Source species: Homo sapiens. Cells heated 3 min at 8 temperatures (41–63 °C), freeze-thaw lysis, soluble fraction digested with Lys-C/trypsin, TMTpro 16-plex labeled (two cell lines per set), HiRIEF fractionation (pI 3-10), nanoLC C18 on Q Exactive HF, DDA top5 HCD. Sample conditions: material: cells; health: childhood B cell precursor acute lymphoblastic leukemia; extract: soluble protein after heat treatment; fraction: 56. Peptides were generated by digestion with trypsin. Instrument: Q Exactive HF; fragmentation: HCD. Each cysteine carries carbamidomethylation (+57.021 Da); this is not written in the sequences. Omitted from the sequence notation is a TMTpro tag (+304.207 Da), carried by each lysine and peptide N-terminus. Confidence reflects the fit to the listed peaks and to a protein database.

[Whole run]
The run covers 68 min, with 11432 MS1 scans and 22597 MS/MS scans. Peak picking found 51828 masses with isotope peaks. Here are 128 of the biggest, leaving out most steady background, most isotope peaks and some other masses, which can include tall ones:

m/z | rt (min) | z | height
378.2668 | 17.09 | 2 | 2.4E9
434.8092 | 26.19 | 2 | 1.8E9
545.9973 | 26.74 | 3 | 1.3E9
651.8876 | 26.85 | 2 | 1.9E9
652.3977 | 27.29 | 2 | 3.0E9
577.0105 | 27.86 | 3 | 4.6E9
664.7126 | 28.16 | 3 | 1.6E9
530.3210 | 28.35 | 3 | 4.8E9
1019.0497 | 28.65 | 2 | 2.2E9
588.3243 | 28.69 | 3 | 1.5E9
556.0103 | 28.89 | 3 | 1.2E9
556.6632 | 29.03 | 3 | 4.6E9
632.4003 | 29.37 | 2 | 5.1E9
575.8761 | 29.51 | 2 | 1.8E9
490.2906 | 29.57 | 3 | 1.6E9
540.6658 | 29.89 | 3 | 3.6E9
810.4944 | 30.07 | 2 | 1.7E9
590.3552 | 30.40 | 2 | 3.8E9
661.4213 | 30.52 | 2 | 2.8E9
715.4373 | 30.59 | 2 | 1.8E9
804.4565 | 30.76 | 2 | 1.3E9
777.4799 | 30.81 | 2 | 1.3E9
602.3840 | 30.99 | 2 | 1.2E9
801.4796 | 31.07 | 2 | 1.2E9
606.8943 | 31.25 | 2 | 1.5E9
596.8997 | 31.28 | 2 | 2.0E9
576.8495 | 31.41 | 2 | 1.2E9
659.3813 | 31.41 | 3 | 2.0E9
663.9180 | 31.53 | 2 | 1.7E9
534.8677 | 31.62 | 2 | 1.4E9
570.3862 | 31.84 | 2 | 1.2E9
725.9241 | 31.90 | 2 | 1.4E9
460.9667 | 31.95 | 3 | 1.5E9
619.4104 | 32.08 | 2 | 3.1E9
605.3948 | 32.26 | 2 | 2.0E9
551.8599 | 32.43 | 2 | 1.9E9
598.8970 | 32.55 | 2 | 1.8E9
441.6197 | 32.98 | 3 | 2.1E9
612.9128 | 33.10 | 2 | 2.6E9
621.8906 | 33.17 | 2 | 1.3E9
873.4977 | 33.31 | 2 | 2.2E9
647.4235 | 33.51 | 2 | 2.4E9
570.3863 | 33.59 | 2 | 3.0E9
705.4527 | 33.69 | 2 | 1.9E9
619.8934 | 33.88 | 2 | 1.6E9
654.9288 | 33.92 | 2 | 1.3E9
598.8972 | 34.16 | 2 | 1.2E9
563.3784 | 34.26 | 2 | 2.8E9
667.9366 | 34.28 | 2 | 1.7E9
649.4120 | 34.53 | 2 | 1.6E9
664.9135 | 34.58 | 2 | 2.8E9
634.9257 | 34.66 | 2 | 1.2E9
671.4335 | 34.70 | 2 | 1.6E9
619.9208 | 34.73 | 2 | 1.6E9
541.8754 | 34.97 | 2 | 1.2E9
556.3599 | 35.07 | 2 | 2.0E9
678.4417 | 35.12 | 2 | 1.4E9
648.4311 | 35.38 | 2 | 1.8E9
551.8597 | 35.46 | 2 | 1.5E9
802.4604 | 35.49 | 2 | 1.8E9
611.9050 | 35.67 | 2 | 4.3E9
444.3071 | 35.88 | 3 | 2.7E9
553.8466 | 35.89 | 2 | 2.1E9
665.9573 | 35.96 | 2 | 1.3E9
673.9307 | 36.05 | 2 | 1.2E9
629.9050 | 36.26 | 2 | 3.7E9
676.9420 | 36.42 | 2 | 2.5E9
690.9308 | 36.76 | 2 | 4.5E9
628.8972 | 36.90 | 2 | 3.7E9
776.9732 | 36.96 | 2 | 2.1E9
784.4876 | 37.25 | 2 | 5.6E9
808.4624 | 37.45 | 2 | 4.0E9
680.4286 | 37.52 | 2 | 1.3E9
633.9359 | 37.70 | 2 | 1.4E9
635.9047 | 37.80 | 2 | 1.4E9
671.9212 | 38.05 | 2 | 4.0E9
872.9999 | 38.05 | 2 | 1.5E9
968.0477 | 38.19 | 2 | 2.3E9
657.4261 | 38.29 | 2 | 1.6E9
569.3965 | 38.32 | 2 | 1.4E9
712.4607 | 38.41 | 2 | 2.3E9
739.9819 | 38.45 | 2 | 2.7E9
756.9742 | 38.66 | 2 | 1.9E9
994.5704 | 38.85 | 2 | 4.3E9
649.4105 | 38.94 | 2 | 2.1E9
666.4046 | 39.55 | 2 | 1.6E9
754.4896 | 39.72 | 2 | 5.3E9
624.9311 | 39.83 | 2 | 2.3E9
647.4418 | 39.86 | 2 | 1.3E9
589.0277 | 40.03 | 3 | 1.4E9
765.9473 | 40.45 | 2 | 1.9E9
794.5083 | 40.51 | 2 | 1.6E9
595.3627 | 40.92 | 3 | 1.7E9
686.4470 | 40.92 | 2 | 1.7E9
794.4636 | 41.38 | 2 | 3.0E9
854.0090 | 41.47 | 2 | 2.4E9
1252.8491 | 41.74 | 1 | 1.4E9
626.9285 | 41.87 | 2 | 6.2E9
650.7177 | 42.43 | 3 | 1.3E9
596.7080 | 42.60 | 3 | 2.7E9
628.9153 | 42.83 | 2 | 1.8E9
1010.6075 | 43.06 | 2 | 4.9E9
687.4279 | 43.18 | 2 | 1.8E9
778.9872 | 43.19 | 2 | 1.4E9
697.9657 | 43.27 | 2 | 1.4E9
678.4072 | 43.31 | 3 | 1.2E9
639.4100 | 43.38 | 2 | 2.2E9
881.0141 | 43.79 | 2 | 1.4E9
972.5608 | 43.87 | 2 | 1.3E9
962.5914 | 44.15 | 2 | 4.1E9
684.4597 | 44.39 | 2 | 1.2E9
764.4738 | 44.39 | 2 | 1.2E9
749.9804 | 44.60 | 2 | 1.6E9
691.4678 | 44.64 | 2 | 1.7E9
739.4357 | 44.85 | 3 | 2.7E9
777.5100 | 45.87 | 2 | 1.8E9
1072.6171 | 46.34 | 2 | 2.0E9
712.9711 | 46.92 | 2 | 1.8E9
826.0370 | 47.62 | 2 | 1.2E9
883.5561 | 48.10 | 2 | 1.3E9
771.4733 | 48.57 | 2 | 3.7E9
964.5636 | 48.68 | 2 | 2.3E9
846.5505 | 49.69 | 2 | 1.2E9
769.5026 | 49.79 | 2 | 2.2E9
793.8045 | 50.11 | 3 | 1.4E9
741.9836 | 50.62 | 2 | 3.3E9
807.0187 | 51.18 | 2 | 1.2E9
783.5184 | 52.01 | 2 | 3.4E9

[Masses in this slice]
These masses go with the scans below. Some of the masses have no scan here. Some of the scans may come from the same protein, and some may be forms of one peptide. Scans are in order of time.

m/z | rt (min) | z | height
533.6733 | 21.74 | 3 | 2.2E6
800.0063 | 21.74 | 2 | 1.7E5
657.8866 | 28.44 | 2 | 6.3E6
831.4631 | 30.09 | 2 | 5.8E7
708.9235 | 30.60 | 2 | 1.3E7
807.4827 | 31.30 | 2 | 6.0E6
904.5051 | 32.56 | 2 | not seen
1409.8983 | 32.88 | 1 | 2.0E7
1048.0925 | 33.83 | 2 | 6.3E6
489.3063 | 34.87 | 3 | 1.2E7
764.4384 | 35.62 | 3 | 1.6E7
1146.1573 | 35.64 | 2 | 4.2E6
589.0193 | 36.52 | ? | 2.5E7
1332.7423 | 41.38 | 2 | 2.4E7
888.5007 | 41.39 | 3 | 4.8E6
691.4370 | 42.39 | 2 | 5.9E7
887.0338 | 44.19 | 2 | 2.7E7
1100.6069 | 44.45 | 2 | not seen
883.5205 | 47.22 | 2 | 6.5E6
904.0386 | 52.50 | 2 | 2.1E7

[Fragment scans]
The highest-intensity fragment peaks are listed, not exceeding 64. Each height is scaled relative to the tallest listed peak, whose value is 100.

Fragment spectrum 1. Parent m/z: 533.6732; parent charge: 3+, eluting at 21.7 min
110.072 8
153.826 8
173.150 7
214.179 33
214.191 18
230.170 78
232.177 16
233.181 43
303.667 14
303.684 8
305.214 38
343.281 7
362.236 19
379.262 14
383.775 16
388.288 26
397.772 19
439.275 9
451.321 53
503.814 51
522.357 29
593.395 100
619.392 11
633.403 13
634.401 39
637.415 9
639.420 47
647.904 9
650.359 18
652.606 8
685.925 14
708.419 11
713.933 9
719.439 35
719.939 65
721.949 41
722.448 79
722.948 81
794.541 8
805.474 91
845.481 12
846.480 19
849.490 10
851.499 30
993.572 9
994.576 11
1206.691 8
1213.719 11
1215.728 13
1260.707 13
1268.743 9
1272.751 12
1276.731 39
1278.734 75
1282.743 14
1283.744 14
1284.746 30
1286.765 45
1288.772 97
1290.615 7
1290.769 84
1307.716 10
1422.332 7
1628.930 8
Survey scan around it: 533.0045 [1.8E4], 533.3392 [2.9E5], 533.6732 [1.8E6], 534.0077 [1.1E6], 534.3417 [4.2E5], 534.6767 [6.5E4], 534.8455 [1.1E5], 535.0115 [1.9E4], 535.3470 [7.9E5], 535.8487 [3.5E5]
Matched peaks: y1 at 451.321 | y2 at 522.357 | y3 at 593.395 | y4 at 708.419 | y5 at 805.474 | y6^2 at 619.392 | b1 at 362.236 | b2 at 794.541 | b2^2 at 397.772 | b4^2 at 503.814 | intact tag at 305.214
ID: GKPDAAK (0.99)

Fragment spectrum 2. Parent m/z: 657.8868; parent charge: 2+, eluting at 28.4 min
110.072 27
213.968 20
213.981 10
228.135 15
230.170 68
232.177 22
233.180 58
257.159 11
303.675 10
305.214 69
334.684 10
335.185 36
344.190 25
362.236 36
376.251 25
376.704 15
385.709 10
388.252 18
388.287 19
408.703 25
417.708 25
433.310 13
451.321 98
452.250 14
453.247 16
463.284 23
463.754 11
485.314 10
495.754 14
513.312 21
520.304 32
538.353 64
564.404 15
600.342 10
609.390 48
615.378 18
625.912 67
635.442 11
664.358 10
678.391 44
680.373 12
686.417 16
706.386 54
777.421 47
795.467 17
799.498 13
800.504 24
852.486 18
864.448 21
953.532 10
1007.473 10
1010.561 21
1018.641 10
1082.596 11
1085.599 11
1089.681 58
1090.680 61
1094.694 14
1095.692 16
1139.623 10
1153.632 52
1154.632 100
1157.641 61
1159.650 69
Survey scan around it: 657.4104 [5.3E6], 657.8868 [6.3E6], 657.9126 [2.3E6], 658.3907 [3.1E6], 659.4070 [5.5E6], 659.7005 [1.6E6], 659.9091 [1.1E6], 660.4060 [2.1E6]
Matched peaks: y1 at 451.321 | y2 at 538.353 | y3 at 609.390 | y4 at 795.467 | y5 at 852.486 | y6 at 953.532 | b1 at 362.236 | b2 at 463.284 | b3 at 520.304 | b4 at 706.386 | b5 at 777.421 | b6 at 864.448 | y1-H2O at 433.310 | a4 at 678.391 | intact tag at 305.214
ID: GTGWASK (0.99)

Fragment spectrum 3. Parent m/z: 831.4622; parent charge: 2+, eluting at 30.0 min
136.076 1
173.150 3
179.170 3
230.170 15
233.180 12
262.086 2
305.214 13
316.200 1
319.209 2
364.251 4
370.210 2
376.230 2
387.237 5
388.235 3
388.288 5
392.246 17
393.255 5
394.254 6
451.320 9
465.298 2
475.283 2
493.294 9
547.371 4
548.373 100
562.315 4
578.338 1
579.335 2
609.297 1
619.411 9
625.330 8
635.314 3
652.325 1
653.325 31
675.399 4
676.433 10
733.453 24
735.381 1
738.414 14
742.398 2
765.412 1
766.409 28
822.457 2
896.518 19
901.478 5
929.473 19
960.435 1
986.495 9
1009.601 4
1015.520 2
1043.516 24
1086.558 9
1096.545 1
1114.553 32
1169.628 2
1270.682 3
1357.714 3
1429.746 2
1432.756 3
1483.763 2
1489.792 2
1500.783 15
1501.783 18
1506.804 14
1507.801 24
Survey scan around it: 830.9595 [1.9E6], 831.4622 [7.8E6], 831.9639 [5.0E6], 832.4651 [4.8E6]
Matched peaks: y1 at 451.320 | y2 at 548.373 | y3 at 619.411 | y4 at 676.433 | y5 at 733.453 | y6 at 896.518 | y7 at 1009.601 | y8 at 1169.628 | y9 at 1270.682 | b1 at 392.246 | b2 at 493.294 | b3 at 653.325 | b4 at 766.409 | b5 at 929.473 | b6 at 986.495 | b7 at 1043.516 | b8 at 1114.553 | b2-H2O at 475.283 | b3-H2O at 635.314 | b8-H2O at 1096.545 | a1 at 364.251 | a2 at 465.298 | a3 at 625.330 | a4 at 738.414 | a5 at 901.478 | a7 at 1015.520 | a8 at 1086.558 | parent-H2O^2 at 822.457 | internal TC at 262.086 | immonium Y at 136.076 | intact tag at 305.214
ID: STCIYGGAPK (0.99)

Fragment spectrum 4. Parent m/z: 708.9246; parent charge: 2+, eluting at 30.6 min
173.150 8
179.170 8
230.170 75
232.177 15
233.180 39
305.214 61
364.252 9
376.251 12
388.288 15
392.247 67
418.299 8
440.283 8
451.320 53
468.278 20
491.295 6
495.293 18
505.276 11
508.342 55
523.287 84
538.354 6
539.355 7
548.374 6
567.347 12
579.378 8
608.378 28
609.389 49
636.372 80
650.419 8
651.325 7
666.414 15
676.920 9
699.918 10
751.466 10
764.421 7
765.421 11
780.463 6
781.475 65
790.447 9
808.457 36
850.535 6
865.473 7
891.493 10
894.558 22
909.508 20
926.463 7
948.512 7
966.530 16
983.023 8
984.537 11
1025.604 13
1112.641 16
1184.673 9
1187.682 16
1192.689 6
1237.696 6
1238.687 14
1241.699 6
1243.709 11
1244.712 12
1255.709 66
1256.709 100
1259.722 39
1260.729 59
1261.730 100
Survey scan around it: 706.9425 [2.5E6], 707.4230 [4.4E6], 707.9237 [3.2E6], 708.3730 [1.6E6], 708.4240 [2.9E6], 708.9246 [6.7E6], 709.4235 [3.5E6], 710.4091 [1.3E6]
Matched peaks: y1 at 451.320 | y2 at 508.342 | y3 at 609.389 | y5 at 781.475 | y6 at 894.558 | y7 at 1025.604 | b1 at 392.247 | b2 at 523.287 | b3 at 636.372 | b5 at 808.457 | b6 at 909.508 | b7 at 966.530 | b2-H2O at 505.276 | b5-H2O at 790.447 | b6-H2O at 891.493 | b7-H2O at 948.512 | a1 at 364.252 | a2 at 495.293 | a3 at 608.378 | a5 at 780.463 | parent-H2O^2 at 699.918 | intact tag at 305.214
ID: SMIATTGK (0.99)

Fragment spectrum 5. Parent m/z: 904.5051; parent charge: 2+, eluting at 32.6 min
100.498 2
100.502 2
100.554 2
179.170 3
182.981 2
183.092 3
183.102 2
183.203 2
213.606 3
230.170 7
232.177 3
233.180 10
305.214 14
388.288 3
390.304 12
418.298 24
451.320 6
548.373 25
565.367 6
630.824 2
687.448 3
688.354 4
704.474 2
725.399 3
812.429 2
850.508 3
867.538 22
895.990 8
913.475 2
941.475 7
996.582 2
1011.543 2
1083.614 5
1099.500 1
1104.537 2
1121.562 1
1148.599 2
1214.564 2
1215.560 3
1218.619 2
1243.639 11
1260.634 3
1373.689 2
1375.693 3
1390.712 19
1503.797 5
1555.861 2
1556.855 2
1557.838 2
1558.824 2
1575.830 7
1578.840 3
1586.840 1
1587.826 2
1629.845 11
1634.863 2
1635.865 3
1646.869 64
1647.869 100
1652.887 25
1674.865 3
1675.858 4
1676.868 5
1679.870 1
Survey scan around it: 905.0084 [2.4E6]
Matched peaks: y1 at 451.320 | y2 at 548.373 | y3 at 704.474 | y4 at 867.538 | y5 at 996.582 | y6 at 1083.614 | y7 at 1243.639 | y8 at 1390.712 | b1 at 418.298 | b2 at 565.367 | b3 at 725.399 | b4 at 812.429 | b5 at 941.475 | b6 at 1104.537 | b7 at 1260.634 | b7^2 at 630.824 | y3-NH3 at 687.448 | y4-NH3 at 850.508 | y8-NH3 at 1373.689 | a1 at 390.304 | a5 at 913.475 | parent-NH3^2 at 895.990 | intact tag at 305.214
ID: LFCSEYRPK (0.99)

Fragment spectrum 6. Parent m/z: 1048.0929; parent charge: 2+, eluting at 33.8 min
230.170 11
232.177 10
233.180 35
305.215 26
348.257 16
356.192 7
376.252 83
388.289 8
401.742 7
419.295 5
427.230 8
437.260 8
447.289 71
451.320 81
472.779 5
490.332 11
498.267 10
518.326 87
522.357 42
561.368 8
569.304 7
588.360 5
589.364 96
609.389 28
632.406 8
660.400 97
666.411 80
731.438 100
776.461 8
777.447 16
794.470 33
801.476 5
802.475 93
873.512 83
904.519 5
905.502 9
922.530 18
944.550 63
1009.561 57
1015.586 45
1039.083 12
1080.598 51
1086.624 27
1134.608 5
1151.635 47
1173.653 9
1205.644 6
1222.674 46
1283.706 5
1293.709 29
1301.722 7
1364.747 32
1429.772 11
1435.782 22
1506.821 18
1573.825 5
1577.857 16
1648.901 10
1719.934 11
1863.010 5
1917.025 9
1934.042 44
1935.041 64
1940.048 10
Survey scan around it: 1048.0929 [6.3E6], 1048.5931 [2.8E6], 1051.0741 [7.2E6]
Matched peaks: y1 at 451.320 | y2 at 522.357 | y3 at 609.389 | y4 at 666.411 | y5 at 794.470 | y6 at 922.530 | y7 at 1009.561 | y8 at 1080.598 | y9 at 1151.635 | y10 at 1222.674 | y11 at 1293.709 | y12 at 1364.747 | y13 at 1435.782 | y14 at 1506.821 | y15 at 1577.857 | y16 at 1648.901 | y17 at 1719.934 | b1 at 376.252 | b2 at 447.289 | b3 at 518.326 | b4 at 589.364 | b5 at 660.400 | b6 at 731.438 | b7 at 802.475 | b8 at 873.512 | b9 at 944.550 | b10 at 1015.586 | b11 at 1086.624 | b12 at 1173.653 | b13 at 1301.722 | b14 at 1429.772 | b16 at 1573.825 | y5-H2O at 776.461 | y5-NH3 at 777.447 | y6-H2O at 904.519 | y6-NH3 at 905.502 | y9-NH3 at 1134.608 | y10-NH3 at 1205.644 | b13-H2O at 1283.706 | a1 at 348.257 | a2 at 419.295 | a3 at 490.332 | a4 at 561.368 | a5 at 632.406 | parent-H2O^2 at 1039.083 | intact tag at 305.215
ID: AAAAAAAAAAASQQGSAK (0.99)

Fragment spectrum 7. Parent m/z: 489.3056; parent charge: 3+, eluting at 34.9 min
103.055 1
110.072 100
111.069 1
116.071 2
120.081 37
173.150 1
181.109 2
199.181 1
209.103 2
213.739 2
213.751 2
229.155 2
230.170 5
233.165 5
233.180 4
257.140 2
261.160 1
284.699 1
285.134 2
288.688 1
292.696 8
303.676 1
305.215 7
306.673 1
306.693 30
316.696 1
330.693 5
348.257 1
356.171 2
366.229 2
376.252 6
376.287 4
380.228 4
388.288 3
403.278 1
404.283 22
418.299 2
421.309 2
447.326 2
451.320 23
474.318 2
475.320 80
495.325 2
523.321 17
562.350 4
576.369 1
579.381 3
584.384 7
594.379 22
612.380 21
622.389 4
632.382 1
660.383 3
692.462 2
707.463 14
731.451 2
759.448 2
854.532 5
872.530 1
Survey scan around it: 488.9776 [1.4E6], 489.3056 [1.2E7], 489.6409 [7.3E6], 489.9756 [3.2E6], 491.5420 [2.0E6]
Matched peaks: y1 at 451.320 | y2 at 594.379 | y3 at 707.463 | y4 at 854.532 | b1 at 404.283 | b2 at 475.320 | b3 at 612.380 | b3^2 at 306.693 | b4 at 759.448 | b4^2 at 380.228 | b5 at 872.530 | y2-H2O at 576.369 | y2-H2O^2 at 288.688 | a1 at 376.287 | a2 at 447.326 | a3 at 584.384 | a4 at 731.451 | internal AH-CO at 181.109 | internal AH at 209.103 | internal FL-CO at 233.165 | internal HF-CO at 257.140 | internal FL at 261.160 | internal HF at 285.134 | internal AHF at 356.171 | immonium H at 110.072 | immonium F at 120.081 | intact tag at 305.215
ID: VAHFLE[Methyl]K (0.90)

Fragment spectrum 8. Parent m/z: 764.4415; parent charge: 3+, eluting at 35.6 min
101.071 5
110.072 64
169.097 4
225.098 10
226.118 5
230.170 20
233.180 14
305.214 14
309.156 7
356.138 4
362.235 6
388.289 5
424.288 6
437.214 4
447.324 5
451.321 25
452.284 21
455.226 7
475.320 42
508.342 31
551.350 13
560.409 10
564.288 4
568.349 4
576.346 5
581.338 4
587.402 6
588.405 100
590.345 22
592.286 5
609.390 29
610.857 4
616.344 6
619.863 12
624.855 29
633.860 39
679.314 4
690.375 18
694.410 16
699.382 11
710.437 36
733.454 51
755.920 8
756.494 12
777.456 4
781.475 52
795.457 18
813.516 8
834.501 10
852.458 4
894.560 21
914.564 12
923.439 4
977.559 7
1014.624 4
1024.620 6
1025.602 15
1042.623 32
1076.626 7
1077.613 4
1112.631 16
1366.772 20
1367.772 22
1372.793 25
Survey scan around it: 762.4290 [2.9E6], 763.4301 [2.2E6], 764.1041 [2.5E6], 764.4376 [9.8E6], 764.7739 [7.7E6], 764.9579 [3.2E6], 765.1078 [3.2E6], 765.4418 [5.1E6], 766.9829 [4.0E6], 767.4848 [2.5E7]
Compared with scan 4, this peptide measures about 874.47 Da heavier. The peaks in common include that scan's y1, y2, y3, y5, y6 and y7.
Matched peaks: y1 at 451.321 | y2 at 508.342 | y3 at 609.390 | y4 at 710.437 | y5 at 781.475 | y6 at 894.560 | y7 at 1025.602 | y8 at 1112.631 | y14^2 at 852.458 | b1 at 362.235 | b2 at 475.320 | b3 at 588.405 | b5 at 756.494 | b6 at 813.516 | b7 at 914.564 | b8 at 1042.623 | b9^2 at 590.345 | b10^2 at 633.860 | b11^2 at 699.382 | b12^2 at 755.920 | y9-H2O^2 at 616.344 | b8-H2O at 1024.620 | b9-H2O^2 at 581.338 | b10-H2O^2 at 624.855 | b11-H2O^2 at 690.375 | a2 at 447.324 | a3 at 560.409 | a8 at 1014.624 | internal PA at 169.097 | internal HS at 225.098 | internal PAG at 226.118 | internal HSM at 356.138 | internal PAGTQ at 455.226 | internal PAGTQH at 592.286 | immonium Q at 101.071 | immonium H at 110.072 | intact tag at 305.214
ID: GLIPAGTQHSMIATTGK (0.99)

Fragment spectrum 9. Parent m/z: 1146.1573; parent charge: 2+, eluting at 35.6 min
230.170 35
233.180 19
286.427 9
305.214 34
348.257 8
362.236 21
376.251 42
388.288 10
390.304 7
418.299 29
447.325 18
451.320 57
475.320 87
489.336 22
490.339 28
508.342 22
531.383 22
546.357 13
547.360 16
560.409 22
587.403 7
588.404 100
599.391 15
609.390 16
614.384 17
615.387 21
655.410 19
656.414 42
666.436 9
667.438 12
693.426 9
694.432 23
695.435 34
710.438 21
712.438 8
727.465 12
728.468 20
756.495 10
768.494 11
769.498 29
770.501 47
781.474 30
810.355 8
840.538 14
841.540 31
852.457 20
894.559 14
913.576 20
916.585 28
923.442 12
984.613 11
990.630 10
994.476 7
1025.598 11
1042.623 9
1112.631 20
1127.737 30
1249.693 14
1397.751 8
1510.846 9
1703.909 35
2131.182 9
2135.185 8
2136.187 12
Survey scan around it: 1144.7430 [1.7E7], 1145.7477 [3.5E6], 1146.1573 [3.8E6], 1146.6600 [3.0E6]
Same neutral mass as scan 8, in a different charge state and at about the same time. The peaks in common include scan 8's y2, y3, y4, y5, y6, y7, y8 and y14^2.
Matched peaks: y1 at 451.320 | y2 at 508.342 | y3 at 609.390 | y4 at 710.438 | y5 at 781.474 | y6 at 894.559 | y7 at 1025.598 | y8 at 1112.631 | y9 at 1249.693 | y14 at 1703.909 | y14^2 at 852.457 | b1 at 362.236 | b2 at 475.320 | b3 at 588.404 | b5 at 756.495 | b8 at 1042.623 | b11 at 1397.751 | b12 at 1510.846 | a2 at 447.325 | a3 at 560.409 | intact tag at 305.214
ID: GLIPAGTQHSMIATTGK (0.99)

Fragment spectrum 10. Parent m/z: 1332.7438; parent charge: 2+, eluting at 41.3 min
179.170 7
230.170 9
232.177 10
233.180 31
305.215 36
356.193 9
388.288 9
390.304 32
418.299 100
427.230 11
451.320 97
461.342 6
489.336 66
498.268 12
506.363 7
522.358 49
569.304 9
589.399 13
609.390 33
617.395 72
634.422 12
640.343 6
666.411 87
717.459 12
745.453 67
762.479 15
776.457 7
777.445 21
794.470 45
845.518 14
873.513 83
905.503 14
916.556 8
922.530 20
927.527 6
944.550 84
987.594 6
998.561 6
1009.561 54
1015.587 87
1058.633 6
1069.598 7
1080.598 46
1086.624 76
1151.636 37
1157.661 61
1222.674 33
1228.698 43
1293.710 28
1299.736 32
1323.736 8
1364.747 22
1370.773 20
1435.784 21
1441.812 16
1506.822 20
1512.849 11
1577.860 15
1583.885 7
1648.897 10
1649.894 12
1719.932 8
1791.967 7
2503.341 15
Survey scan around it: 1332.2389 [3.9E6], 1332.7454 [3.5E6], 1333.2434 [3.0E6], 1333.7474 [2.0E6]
Matched peaks: y1 at 451.320 | y2 at 522.358 | y3 at 609.390 | y4 at 666.411 | y5 at 794.470 | y6 at 922.530 | y7 at 1009.561 | y8 at 1080.598 | y9 at 1151.636 | y10 at 1222.674 | y11 at 1293.710 | y12 at 1364.747 | y13 at 1435.784 | y14 at 1506.822 | y15 at 1577.860 | y16 at 1648.897 | y17 at 1719.932 | b1 at 418.299 | b2 at 489.336 | b3 at 617.395 | b4 at 745.453 | b5 at 873.513 | b6 at 944.550 | b7 at 1015.587 | b8 at 1086.624 | b9 at 1157.661 | b10 at 1228.698 | b11 at 1299.736 | b12 at 1370.773 | b13 at 1441.812 | b14 at 1512.849 | b15 at 1583.885 | y5-H2O at 776.457 | y5-NH3 at 777.445 | y6-NH3 at 905.503 | b6-NH3 at 927.527 | b7-NH3 at 998.561 | b8-NH3 at 1069.598 | a1 at 390.304 | a2 at 461.342 | a3 at 589.399 | a4 at 717.459 | a5 at 845.518 | a6 at 916.556 | a7 at 987.594 | a8 at 1058.633 | parent-NH3^2 at 1323.736 | intact tag at 305.215 | y16+i at 1649.894
ID: LAQQQAAAAAAAAAAASQQGSAK with an M+1 precursor (0.99)

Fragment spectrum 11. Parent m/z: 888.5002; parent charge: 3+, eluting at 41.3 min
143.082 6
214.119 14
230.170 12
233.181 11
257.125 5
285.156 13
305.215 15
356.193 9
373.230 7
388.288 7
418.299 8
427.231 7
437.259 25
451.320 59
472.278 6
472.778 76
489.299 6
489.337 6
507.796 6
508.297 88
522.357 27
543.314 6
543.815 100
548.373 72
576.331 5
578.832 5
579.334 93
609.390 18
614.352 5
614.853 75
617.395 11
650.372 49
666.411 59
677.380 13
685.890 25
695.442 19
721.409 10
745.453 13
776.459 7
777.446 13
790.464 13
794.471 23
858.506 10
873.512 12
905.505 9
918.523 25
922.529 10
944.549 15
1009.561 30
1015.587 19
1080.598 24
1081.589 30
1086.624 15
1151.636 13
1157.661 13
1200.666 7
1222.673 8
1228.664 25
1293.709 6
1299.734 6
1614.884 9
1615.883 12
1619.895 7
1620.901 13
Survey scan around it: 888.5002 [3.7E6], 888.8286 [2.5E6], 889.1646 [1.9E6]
Against scan 6, the neutral mass is about 568.31 Da heavier. Shared peaks include scan 6's y4, y5, y6, y7, y8, y9, y10 and y11. Moved by the same mass: scan 6's b1 to 944.549 (b6 here), b2 to 1015.587 (b7 here), b3 to 1086.624 (b8 here), b4 to 1157.661 (b9 here), b6 to 1299.734 (b11 here).
Matched peaks: y1 at 451.320 | y2 at 522.357 | y3 at 609.390 | y4 at 666.411 | y5 at 794.471 | y6 at 922.529 | y7 at 1009.561 | y8 at 1080.598 | y9 at 1151.636 | y10 at 1222.673 | y11 at 1293.709 | b1 at 418.299 | b2 at 489.337 | b3 at 617.395 | b4 at 745.453 | b5 at 873.512 | b6 at 944.549 | b7 at 1015.587 | b8 at 1086.624 | b9 at 1157.661 | b11 at 1299.734 | y5-H2O at 776.459 | y5-NH3 at 777.446 | y6-NH3 at 905.505 | internal AAA at 214.119 | internal AAAA at 285.156 | intact tag at 305.215
ID: LAQQQAAAAAAAAAAASQQGSAK (0.99)

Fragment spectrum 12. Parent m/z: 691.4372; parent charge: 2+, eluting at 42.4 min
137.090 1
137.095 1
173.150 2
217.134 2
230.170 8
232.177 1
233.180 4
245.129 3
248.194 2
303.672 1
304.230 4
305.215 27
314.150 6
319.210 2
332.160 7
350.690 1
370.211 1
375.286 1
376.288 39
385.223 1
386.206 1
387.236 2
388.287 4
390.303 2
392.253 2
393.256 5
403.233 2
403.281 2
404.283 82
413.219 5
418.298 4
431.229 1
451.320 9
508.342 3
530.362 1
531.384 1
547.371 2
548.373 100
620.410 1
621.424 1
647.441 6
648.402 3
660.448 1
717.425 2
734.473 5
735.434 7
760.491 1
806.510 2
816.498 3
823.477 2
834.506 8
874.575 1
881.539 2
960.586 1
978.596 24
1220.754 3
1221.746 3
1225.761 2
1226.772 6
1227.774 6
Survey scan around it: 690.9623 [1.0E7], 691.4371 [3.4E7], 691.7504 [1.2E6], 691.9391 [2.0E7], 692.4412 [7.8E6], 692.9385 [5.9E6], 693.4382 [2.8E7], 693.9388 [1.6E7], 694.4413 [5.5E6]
Matched peaks: y1 at 451.320 | y2 at 548.373 | y3 at 647.441 | y4 at 734.473 | y5 at 881.539 | y6 at 978.596 | b1 at 404.283 | b3 at 648.402 | b4 at 735.434 | b5 at 834.506 | y2-H2O at 530.362 | y6-H2O at 960.586 | b4-H2O at 717.425 | b5-H2O at 816.498 | a1 at 376.288 | a3 at 620.410 | a5 at 806.510 | internal PF-CO at 217.134 | internal PF at 245.129 | internal PFS-H2O at 314.150 | internal PFS at 332.160 | internal PFSV at 431.229 | intact tag at 305.215
ID: VPFSVPK (0.99)

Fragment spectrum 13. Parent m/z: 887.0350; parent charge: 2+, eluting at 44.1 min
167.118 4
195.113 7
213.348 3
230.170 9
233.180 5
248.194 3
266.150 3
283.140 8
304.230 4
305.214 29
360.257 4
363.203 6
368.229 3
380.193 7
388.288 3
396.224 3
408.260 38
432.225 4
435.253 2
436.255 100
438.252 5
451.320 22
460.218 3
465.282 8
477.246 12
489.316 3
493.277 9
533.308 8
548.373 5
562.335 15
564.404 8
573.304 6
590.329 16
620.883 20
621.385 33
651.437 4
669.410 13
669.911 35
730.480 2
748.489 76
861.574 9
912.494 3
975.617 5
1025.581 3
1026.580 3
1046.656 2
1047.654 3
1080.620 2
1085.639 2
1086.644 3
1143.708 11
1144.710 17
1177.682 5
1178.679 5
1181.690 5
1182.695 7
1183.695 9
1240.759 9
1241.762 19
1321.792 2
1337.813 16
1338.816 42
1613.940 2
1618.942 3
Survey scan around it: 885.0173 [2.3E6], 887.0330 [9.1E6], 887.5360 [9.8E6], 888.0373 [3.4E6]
Matched peaks: y1 at 451.320 | y2 at 564.404 | y3 at 651.437 | y4 at 748.489 | y5 at 861.574 | y6 at 975.617 | y7 at 1046.656 | y8 at 1143.708 | y9 at 1240.759 | y9^2 at 620.883 | y10 at 1337.813 | y10^2 at 669.410 | b1 at 436.255 | b2 at 533.308 | b6 at 912.494 | b7 at 1025.581 | y4-H2O at 730.480 | a1 at 408.260 | internal PP-CO at 167.118 | internal PP at 195.113 | internal PPA at 266.150 | internal PAN at 283.140 | internal PPPA at 363.203 | internal PPAN at 380.193 | internal PANL at 396.224 | internal PPPAN at 477.246 | internal PPANL at 493.277 | internal PPPANL at 590.329 | intact tag at 305.214
ID: MPPPANLPSLK (0.99)

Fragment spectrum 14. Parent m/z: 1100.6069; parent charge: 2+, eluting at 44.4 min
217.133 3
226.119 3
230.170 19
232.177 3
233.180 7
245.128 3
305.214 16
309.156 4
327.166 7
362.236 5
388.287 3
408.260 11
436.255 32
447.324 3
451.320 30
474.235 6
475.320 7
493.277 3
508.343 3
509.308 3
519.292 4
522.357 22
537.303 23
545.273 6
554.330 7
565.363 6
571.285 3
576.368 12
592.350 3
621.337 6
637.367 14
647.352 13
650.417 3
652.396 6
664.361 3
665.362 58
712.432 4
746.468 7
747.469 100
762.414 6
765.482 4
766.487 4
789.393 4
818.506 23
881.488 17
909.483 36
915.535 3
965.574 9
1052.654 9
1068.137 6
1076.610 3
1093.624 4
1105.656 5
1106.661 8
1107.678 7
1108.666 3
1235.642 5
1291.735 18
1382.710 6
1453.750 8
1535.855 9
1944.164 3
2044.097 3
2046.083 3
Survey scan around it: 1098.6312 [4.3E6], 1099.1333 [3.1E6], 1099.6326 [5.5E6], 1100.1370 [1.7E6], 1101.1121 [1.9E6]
Matched peaks: y1 at 451.320 | y2 at 522.357 | y3 at 650.417 | y4 at 747.469 | y5 at 818.506 | y6 at 965.574 | y7 at 1093.624 | y9 at 1291.735 | y11 at 1535.855 | b1 at 436.255 | b2 at 537.303 | b3 at 665.362 | b4 at 762.414 | b5 at 909.483 | b8 at 1235.642 | b9 at 1382.710 | b10 at 1453.750 | y7-NH3 at 1076.610 | b2-H2O at 519.292 | b3-H2O at 647.352 | a1 at 408.260 | a2 at 509.308 | a3 at 637.367 | a5 at 881.488 | internal PF-CO at 217.133 | internal QP at 226.119 | internal PF at 245.128 | internal TQP-H2O at 309.156 | internal TQP at 327.166 | internal TQPF at 474.235 | internal PTQFA at 545.273 | internal PFPTQ at 571.285 | intact tag at 305.214
ID: MTQPFPTQFAPQAK (0.99)

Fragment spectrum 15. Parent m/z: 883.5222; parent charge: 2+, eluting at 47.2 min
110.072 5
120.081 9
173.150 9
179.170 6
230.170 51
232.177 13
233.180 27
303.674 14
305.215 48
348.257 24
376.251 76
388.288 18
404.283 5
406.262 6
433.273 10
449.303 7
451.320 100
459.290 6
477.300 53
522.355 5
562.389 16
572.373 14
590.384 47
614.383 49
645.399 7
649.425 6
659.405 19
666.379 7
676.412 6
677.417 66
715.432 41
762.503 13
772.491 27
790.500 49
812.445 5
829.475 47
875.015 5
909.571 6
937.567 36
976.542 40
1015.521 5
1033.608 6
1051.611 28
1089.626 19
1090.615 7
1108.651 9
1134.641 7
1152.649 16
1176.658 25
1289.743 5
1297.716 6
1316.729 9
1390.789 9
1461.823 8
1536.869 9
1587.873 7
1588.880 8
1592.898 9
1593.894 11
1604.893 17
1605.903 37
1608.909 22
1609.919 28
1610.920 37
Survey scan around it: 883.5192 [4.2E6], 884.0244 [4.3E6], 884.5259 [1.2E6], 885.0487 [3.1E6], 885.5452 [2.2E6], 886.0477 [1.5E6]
Matched peaks: y1 at 451.320 | y2 at 614.383 | y3 at 715.432 | y4 at 829.475 | y5 at 976.542 | y6 at 1089.626 | y7 at 1176.658 | y8 at 1289.743 | y9 at 1390.789 | b1 at 376.251 | b2 at 477.300 | b3 at 590.384 | b4 at 677.417 | b5 at 790.500 | b6 at 937.567 | b7 at 1051.611 | b8 at 1152.649 | y4-NH3 at 812.445 | b2-H2O at 459.290 | b3-H2O at 572.373 | b4-H2O at 659.405 | b5-H2O at 772.491 | b7-H2O at 1033.608 | b8-H2O at 1134.641 | b9-H2O at 1297.716 | a1 at 348.257 | a2 at 449.303 | a3 at 562.389 | a4 at 649.425 | a5 at 762.503 | a6 at 909.571 | parent-NH3^2 at 875.015 | immonium F at 120.081 | intact tag at 305.215
ID: ATLSLFNTYK (0.99)

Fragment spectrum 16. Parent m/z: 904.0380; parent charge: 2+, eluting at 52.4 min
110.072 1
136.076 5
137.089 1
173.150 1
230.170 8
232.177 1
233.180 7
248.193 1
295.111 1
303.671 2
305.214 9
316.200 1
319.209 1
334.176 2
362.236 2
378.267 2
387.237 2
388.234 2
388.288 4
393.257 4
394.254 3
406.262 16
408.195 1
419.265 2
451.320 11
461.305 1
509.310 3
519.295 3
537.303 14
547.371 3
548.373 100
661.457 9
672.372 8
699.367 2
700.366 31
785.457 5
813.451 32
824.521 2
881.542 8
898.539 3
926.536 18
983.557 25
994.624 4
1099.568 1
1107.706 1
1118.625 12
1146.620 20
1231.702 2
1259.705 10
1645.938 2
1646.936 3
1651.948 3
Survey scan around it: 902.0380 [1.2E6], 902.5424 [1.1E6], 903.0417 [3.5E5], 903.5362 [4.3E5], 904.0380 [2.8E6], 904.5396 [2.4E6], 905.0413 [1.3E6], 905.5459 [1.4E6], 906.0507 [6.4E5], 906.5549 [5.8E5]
Matched peaks: y1 at 451.320 | y2 at 548.373 | y3 at 661.457 | y4 at 824.521 | y5 at 881.542 | y6 at 994.624 | y7 at 1107.706 | b1 at 406.262 | b2 at 537.303 | b3 at 700.366 | b4 at 813.451 | b5 at 926.536 | b6 at 983.557 | b7 at 1146.620 | b8 at 1259.705 | b2-H2O at 519.295 | a1 at 378.267 | a2 at 509.310 | a3 at 672.372 | a4 at 785.457 | a5 at 898.539 | a7 at 1118.625 | a8 at 1231.702 | internal MY at 295.111 | internal LGY at 334.176 | internal MYL at 408.195 | immonium Y at 136.076 | intact tag at 305.214
ID: TMYLLGYIPK (0.99)

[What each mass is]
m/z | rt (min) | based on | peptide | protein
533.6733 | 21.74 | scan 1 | GKPDAAK | HMGB1
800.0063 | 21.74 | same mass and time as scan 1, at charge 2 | GKPDAAK | HMGB1
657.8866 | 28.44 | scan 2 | GTGWASK | PRRC2C (or a close relative)
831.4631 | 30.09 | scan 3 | STCIYGGAPK | DDX17 (or a close relative)
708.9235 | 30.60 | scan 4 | SMIATTGK | PRRC2C
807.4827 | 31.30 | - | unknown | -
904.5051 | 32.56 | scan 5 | LFCSEYRPK | HMGB1 (or a close relative)
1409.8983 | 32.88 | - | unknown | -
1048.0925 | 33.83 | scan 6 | AAAAAAAAAAASQQGSAK | TBL1XR1
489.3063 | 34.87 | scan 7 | VAHFLE[Methyl]K | COPB2
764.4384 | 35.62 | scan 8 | GLIPAGTQHSMIATTGK | PRRC2C
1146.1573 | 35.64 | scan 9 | GLIPAGTQHSMIATTGK | PRRC2C
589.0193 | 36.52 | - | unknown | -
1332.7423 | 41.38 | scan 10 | LAQQQAAAAAAAAAAASQQGSAK with an M+1 precursor | TBL1XR1
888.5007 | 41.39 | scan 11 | LAQQQAAAAAAAAAAASQQGSAK | TBL1XR1
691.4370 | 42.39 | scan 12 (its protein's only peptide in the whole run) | VPFSVPK | IFI35 (rests on one peptide)
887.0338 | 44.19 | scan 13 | MPPPANLPSLK | PRRC2C (or a close relative)
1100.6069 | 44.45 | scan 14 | MTQPFPTQFAPQAK | a variant or close relative of PRRC2C
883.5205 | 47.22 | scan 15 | ATLSLFNTYK | PRRC2C
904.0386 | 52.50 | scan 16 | TMYLLGYIPK | COPB2

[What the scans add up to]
- Scans 1 and 5: 2 peptides of High mobility group protein B1 (HMGB1, P09429). These scans cover residues 104-112 and 166-172 of its 215 residues. 1 of the peptides could also come from a close relative.
- Scans 2, 4, 8, 9, 13, 14 and 15: 6 peptides of Protein PRRC2C (PRRC2C, Q9Y520) or of its close relatives.
- Scans 6, 10 and 11: 2 peptides of F-box-like/WD repeat-containing protein TBL1XR1 (TBL1XR1, Q9BZK7). These scans cover residues 103-125 of its 514 residues.
- Scans 7 and 16: 2 peptides of Coatomer subunit beta' (COPB2, P35606). These scans cover residues 560-569 and 621-627 of its 906 residues.